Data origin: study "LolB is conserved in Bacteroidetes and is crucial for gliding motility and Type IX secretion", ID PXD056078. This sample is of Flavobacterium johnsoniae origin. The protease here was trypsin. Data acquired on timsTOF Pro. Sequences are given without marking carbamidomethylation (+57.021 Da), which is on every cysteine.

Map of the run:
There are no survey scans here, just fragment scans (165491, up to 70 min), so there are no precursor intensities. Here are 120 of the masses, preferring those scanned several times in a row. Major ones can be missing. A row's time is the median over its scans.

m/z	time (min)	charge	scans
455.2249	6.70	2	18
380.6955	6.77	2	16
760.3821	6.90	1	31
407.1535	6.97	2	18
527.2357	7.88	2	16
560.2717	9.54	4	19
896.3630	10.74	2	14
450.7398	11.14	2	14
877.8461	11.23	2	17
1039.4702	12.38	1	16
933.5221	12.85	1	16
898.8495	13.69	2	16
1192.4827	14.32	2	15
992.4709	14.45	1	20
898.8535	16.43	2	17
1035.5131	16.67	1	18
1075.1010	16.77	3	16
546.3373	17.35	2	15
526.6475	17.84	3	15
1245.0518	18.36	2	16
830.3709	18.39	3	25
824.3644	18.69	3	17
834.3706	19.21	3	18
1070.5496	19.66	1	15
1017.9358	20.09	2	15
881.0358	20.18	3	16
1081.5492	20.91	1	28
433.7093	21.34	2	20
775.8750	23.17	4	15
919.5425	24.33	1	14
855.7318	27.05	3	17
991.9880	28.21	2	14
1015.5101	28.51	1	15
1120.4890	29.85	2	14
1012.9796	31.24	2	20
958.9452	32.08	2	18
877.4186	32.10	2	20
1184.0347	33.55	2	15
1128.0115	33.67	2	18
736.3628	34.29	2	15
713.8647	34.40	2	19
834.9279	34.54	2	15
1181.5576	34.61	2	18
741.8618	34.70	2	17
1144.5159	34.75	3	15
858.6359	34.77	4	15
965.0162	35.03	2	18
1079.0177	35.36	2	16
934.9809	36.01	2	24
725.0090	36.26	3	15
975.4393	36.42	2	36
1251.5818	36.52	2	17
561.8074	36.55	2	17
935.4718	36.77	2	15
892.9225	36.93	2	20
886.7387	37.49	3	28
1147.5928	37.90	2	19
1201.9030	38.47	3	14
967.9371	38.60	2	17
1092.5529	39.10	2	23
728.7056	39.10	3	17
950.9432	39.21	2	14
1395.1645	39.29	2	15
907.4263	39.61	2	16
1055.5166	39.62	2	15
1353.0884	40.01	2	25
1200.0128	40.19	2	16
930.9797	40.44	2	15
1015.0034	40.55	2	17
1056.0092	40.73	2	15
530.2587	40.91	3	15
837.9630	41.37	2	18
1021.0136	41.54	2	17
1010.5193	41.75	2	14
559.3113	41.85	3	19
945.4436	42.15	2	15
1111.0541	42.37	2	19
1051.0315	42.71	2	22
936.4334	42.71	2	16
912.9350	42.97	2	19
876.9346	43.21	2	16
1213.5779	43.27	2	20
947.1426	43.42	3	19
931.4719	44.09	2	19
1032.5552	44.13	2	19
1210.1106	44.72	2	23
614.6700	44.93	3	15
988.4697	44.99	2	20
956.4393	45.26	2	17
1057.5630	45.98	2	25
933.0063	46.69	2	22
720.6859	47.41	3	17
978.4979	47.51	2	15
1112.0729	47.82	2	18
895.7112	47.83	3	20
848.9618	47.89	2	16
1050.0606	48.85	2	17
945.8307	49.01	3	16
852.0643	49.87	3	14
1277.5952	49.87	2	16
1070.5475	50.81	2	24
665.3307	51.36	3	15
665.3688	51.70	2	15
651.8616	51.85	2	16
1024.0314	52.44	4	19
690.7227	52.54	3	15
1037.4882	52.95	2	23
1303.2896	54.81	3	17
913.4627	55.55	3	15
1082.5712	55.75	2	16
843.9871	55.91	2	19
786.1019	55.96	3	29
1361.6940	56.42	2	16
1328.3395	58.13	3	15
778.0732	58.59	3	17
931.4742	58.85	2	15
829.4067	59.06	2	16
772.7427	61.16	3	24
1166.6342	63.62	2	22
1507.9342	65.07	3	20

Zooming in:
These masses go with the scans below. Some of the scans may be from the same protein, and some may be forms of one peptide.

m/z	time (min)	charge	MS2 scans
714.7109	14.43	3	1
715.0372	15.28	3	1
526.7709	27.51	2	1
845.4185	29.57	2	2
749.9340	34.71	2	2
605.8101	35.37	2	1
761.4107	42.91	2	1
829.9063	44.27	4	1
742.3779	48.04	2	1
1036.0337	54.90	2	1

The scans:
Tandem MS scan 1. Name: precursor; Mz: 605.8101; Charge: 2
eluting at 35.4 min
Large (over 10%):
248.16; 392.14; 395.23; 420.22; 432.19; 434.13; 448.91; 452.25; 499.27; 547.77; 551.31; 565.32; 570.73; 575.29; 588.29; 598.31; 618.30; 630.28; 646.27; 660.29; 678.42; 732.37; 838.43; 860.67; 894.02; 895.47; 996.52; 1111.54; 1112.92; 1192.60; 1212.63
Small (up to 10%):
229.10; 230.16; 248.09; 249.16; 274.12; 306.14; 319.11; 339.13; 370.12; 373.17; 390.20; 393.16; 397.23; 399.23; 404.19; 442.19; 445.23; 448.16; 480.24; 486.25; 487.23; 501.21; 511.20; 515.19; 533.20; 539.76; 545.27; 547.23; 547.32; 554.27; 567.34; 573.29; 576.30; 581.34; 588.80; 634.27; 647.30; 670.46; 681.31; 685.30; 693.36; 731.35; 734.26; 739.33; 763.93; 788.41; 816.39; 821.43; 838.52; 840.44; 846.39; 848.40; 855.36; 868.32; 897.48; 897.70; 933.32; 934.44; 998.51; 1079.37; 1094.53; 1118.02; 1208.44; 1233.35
Peptide candidates:
#1 VDTGCIIGFTK (prob. 99%)
Peak identities: 678.42 -> y6 | 996.52 -> y9 | 895.47 -> y8 | 452.25 -> y4 | 432.19 -> int. TGCI | 1111.54 -> y10 | 395.23 -> y3 | 533.20 -> b5 | 373.17 -> b4 | 515.19 -> b5-H2O | 816.39 -> b8 | 1094.53 -> y10-NH3 | 306.14 -> int. GFT

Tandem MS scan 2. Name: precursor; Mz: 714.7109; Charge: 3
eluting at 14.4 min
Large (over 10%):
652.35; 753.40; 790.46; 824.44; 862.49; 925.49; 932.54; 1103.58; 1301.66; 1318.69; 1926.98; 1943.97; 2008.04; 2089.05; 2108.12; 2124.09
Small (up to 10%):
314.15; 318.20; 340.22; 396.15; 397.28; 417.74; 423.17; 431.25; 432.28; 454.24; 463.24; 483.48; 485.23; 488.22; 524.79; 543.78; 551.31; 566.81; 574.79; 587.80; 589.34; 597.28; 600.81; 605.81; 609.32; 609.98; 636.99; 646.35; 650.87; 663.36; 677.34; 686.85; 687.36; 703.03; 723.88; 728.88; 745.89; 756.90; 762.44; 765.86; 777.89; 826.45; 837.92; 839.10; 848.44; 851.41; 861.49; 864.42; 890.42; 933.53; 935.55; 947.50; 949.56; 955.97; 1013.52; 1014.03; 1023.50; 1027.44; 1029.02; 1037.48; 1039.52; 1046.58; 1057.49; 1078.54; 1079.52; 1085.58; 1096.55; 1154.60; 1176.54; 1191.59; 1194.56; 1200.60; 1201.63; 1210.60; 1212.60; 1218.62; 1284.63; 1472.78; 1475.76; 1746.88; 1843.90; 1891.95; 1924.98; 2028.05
Peptide candidates:
#1 VVVVHQQAANGNTATTTTTTK (prob. 99%)
Peak identities: 753.40 -> y7 | 1943.97 -> y19 | 1103.58 -> b11 | 1318.69 -> b13 | 932.54 -> b9 | 824.44 -> y8 | 1926.98 -> y19-NH3 | 1301.66 -> b13-NH3 | 652.35 -> y6 | 925.49 -> y9 | 790.46 -> b7 | 454.24 -> y9-H2O²⁺ | 1046.58 -> b10 | 1079.52 -> y11-NH3 | 609.32 -> b12²⁺ | 1078.54 -> y11-H2O | 864.42 -> y17-H2O²⁺ | 597.28 -> y12-NH3²⁺ | 1096.55 -> y11 | 861.49 -> b8 | 1472.78 -> b15-H2O | 431.25 -> b8²⁺ | 1039.52 -> y10 | 397.28 -> b4 | 686.85 -> b14-NH3²⁺ | 1014.03 -> y20-NH3²⁺ 13C | 543.78 -> b11-NH3²⁺ | 1210.60 -> y12 | 463.24 -> y9²⁺ | 1200.60 -> b12-NH3 | 605.81 -> y12²⁺ | 600.81 -> b12-NH3²⁺ | 837.92 -> b17-H2O²⁺ | 1085.58 -> b11-H2O | 1013.52 -> y20-NH3²⁺ | 314.15 -> int. AANG | 551.31 -> y5 | 745.89 -> b15²⁺

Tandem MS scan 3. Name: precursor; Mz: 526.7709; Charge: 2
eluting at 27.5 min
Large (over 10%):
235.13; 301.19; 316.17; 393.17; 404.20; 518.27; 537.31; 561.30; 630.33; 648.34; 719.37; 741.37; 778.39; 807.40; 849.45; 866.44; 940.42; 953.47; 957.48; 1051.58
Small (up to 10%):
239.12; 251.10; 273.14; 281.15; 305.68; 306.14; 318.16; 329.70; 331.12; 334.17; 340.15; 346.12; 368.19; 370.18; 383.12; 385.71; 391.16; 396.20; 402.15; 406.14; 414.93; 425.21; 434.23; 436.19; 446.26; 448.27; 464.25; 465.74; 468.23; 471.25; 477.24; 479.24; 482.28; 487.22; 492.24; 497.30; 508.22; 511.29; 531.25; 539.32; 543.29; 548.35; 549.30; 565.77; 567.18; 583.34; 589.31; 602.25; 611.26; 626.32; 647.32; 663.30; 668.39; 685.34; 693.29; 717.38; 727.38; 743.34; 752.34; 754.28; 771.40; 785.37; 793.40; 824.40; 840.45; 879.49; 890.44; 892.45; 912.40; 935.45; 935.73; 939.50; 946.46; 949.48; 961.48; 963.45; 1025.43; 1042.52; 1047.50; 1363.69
Peptide candidates:
#1 VSFASPYPGK (prob. 99%)
Peak identities: 648.34 -> y6 | 719.37 -> y7 | 561.30 -> y5 | 866.44 -> y8 | 953.47 -> y9 | 301.19 -> y3 | 316.17 -> b3-H2O | 630.33 -> y6-H2O | 464.25 -> y4 | 935.45 -> y9-H2O | 306.14 -> int. SFA | 492.24 -> b5 | 468.23 -> y9-H2O²⁺ | 425.21 -> y8-NH3²⁺ | 334.17 -> b3 | 477.24 -> y9²⁺

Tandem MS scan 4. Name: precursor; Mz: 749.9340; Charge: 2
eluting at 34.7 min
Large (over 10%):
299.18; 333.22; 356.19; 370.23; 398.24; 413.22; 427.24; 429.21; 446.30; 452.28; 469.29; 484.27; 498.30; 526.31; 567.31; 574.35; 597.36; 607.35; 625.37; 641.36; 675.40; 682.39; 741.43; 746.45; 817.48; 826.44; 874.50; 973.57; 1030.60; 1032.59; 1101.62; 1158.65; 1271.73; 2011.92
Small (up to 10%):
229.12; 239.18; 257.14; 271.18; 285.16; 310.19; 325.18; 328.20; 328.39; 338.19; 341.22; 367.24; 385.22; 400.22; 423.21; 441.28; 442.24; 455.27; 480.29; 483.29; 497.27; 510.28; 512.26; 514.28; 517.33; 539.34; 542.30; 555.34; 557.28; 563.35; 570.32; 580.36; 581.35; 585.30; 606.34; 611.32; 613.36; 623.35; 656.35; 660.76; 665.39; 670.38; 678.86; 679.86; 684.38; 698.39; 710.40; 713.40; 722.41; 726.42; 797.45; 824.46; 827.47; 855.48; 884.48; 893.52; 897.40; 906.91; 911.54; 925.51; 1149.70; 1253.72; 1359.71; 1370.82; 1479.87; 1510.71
Peptide candidates:
#1 GAVIGAGVGAATGAIVSK (prob. 99%)
Peak identities: 874.50 -> y10 | 1158.65 -> y14 | 1030.60 -> y12 | 1101.62 -> y13 | 973.57 -> y11 | 746.45 -> y8 | 675.40 -> y7 | 817.48 -> y9 | 446.30 -> y4 | 625.37 -> b8 | 333.22 -> y3 | 682.39 -> b9 | 607.35 -> b8-H2O | 574.35 -> y6 | 1271.73 -> y15 | 398.24 -> b5 | 925.51 -> b12 | 1370.82 -> y16 | 341.22 -> b4 | 1253.72 -> y15-H2O | 517.33 -> y5 | 824.46 -> b11

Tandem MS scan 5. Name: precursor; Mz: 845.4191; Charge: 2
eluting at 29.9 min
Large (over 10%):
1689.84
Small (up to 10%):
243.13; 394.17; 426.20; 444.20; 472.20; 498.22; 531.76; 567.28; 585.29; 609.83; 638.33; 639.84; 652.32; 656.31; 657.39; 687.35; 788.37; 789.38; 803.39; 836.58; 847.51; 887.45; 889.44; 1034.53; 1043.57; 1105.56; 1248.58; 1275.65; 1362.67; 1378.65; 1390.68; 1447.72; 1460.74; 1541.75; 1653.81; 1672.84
Peptide candidates:
#1 IEGDGIAFVHSGGTMAK (prob. 99%)
Peak identities: 1689.84 -> precursor | 1447.72 -> y15 | 1034.53 -> y10 | 472.20 -> b5 | 585.29 -> b6 | 1105.56 -> y11 | 788.37 -> y8 | 887.45 -> y9 | 1390.68 -> y14 | 567.28 -> b6-H2O | 638.33 -> y13²⁺ | 803.39 -> b8 | 243.13 -> b2 | 609.83 -> y12²⁺ | 1275.65 -> y13

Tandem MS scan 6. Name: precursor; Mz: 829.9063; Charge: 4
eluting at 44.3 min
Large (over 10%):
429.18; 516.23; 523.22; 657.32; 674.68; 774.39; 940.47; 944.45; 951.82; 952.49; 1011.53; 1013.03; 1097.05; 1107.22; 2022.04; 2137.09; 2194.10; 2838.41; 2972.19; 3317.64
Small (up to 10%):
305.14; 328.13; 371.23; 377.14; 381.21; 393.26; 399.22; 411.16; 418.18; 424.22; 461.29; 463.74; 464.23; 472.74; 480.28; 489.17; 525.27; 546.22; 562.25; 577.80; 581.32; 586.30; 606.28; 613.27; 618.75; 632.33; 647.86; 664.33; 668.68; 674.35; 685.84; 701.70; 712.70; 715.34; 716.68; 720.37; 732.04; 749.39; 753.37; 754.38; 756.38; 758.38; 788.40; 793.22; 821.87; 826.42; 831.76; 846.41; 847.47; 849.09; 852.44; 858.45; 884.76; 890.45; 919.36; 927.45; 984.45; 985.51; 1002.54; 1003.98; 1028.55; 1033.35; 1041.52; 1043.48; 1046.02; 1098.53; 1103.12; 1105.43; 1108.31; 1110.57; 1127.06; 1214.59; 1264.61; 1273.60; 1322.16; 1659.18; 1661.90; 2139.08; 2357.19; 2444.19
Peptide candidates: unidentified

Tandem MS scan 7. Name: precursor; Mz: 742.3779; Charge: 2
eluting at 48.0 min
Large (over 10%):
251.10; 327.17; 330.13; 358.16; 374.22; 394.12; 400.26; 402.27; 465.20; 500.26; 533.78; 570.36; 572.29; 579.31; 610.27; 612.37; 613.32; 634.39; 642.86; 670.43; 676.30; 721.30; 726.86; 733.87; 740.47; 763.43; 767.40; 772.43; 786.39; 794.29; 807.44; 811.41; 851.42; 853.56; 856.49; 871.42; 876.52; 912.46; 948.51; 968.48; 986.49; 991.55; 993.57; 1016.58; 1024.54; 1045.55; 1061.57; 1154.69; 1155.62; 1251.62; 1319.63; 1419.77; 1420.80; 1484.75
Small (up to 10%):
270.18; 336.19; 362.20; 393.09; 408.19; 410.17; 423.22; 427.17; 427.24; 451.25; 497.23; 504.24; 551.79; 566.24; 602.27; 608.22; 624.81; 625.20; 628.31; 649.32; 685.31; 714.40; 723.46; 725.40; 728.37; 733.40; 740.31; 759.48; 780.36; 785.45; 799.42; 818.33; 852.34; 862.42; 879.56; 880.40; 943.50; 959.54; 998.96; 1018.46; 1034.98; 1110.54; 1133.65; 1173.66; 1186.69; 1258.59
Peptide candidates:
#1 DVDYDIEFIGGIK (prob. 90%)
Peak identities: 991.55 -> y9 | 876.52 -> y8 | 394.12 -> int. DYD | 330.13 -> b3 | 634.39 -> y6 | 763.43 -> y7 | 1251.62 -> y11-H2O | 721.30 -> b6 | 358.16 -> int. DIE | 1319.63 -> b12-H2O | 608.22 -> b5

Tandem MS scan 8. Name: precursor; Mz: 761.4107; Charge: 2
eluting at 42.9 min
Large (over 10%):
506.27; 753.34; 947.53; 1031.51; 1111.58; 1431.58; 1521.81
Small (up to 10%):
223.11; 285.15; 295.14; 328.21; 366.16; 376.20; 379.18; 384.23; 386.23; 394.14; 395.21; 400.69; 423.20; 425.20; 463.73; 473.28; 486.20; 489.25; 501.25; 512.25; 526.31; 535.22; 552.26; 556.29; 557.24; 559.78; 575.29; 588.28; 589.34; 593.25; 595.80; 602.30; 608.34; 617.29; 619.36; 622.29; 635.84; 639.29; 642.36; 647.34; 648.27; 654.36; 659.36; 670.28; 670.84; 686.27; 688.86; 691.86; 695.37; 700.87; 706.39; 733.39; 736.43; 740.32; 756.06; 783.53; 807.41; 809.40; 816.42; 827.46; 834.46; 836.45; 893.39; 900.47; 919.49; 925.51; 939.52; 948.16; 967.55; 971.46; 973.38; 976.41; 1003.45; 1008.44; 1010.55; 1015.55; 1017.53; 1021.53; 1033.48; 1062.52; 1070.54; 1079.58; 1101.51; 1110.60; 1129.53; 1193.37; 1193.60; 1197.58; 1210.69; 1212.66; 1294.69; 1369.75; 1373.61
Peptide candidates:
#1 GPGTVYIQSLPFSR (prob. 90%)
Peak identities: 1521.81 -> precursor | 506.27 -> y4 | 947.53 -> y8 | 706.39 -> y6 | 295.14 -> b4-H2O | 816.42 -> b8 | 619.36 -> y5 | 489.25 -> y4-NH3 | 834.46 -> y7 | 647.34 -> y11-NH3²⁺ | 1110.60 -> y9 | 575.29 -> b6

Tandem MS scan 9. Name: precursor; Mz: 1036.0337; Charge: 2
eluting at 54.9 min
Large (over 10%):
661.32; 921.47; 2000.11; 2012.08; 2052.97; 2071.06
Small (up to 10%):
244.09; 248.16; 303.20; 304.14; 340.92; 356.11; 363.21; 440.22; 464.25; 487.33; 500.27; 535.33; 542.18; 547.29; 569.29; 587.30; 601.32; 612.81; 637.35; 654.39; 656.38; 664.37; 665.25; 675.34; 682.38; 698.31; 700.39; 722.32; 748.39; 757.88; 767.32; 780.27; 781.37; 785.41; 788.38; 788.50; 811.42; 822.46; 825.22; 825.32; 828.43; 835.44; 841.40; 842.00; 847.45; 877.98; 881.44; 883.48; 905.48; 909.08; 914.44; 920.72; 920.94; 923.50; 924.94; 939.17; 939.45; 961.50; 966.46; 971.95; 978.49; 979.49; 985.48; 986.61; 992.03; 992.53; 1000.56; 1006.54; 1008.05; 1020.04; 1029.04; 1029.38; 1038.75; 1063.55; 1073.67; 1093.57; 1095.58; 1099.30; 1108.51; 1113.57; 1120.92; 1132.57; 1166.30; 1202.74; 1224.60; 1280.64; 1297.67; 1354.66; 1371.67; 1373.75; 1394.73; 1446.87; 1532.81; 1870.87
Peptide candidates:
#1 VLTGESLFMTAFLNQGNTK (prob. 99%)
Peak identities: 661.32 -> y6 | 921.47 -> y8 | 547.29 -> y5 | 700.39 -> b7 | 1093.57 -> y10 | 1224.60 -> y11 | 992.53 -> y9 | 847.45 -> b8 | 1371.67 -> y12 | 569.29 -> b6-H2O | 587.30 -> b6 | 500.27 -> b5 | 248.16 -> y2 | 682.38 -> b7-H2O | 612.81 -> y11²⁺ | 978.49 -> b9 | 920.94 -> y17-H2O²⁺ | 1354.66 -> y12-NH3 | 1132.57 -> b11-H2O | 1297.67 -> b12

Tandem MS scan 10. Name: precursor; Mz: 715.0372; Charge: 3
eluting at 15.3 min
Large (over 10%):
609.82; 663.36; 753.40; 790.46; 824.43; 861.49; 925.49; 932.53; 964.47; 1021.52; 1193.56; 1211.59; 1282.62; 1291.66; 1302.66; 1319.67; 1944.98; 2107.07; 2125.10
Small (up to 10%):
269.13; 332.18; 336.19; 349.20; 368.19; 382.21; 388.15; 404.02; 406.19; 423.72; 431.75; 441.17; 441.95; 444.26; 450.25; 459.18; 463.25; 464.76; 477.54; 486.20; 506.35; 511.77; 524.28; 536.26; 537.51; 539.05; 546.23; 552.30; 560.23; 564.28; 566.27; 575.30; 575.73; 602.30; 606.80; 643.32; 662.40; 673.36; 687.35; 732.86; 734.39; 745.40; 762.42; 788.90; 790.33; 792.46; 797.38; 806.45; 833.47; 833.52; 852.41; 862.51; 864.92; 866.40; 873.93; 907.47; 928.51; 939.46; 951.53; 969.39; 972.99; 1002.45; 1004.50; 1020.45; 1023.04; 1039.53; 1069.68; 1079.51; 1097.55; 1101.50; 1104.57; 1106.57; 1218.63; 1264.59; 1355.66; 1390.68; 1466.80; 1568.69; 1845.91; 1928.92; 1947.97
Against scan 2, this peptide measures about 0.98 Da heavier. The peaks in common include scan 2's b7, b8, b9, y7, y8, y9, y9²⁺ and y10. Shifted by that mass, divided by the ion's charge: scan 2's b11 to 1104.57, b12²⁺ to 609.82, b13 to 1319.67, y12 to 1211.59, y19 to 1944.98.
Peptide candidates:
#1 VVVVHQQAAN(deam)GNTATTTTTTK (prob. 99%)
Peak identities: 1944.98 -> y19 | 753.40 -> y7 | 1319.67 -> b13 | 824.43 -> y8 | 1302.66 -> b13-NH3 | 932.53 -> b9 | 861.49 -> b8 | 1211.59 -> y12 | 790.46 -> b7 | 1193.56 -> y12-H2O | 1282.62 -> y13 | 964.47 -> y19-NH3²⁺ | 925.49 -> y9 | 609.82 -> b12²⁺ | 1021.52 -> y10-H2O | 1845.91 -> y18 | 907.47 -> y9-H2O | 1390.68 -> b14 | 1039.53 -> y10 | 864.92 -> y17-H2O²⁺ | 1264.59 -> y13-H2O | 687.35 -> b14-NH3²⁺ | 662.40 -> b6 | 524.28 -> b10²⁺ | 1104.57 -> b11 | 873.93 -> y17²⁺ | 450.25 -> y4 | 463.25 -> y9²⁺ | 388.15 -> int. N(deam)GNT | 1218.63 -> b12 | 939.46 -> b19-H2O²⁺ | 1079.51 -> y11-NH3 | 972.99 -> y19²⁺ | 368.19 -> y7-H2O²⁺ | 349.20 -> y3 | 332.18 -> y3-NH3

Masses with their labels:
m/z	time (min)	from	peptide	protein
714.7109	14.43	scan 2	VVVVHQQAANGNTATTTTTTK	Hypothetical lipoprotein (A5FMM3)
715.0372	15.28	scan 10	VVVVHQQAAN(deam)GNTATTTTTTK	Hypothetical lipoprotein (A5FMM3)
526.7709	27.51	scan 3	VSFASPYPGK	TIGR00266 family protein (A0A1M5S5J6)
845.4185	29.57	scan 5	IEGDGIAFVHSGGTMAK	a variant or close relative of TIGR00266 family protein (A0A1M5S5J6)
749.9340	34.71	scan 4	GAVIGAGVGAATGAIVSK	Hypothetical lipoprotein (A5FMM3)
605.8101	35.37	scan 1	VDTGCIIGFTK	TIGR00266 family protein (A0A1M5S5J6)
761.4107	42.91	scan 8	GPGTVYIQSLPFSR	TIGR00266 family protein (A0A1M5S5J6)
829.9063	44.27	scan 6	unknown	-
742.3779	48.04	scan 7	DVDYDIEFIGGIK	TIGR00266 family protein (A0A1M5S5J6)
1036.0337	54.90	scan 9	VLTGESLFMTAFLNQGNTK	TIGR00266 family protein (A0A1M5S5J6)

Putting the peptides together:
- Scans 1, 3, 5, 7, 8 and 9: 6 peptides of TIGR00266 family protein (SAMN05444388_109124, A0A1M5S5J6) or of its close relatives.
- Scans 2, 4 and 10: 2 peptides of Hypothetical lipoprotein (Fjoh_0505, A5FMM3). These scans cover residues 68-88 and 98-115 of its 147 residues.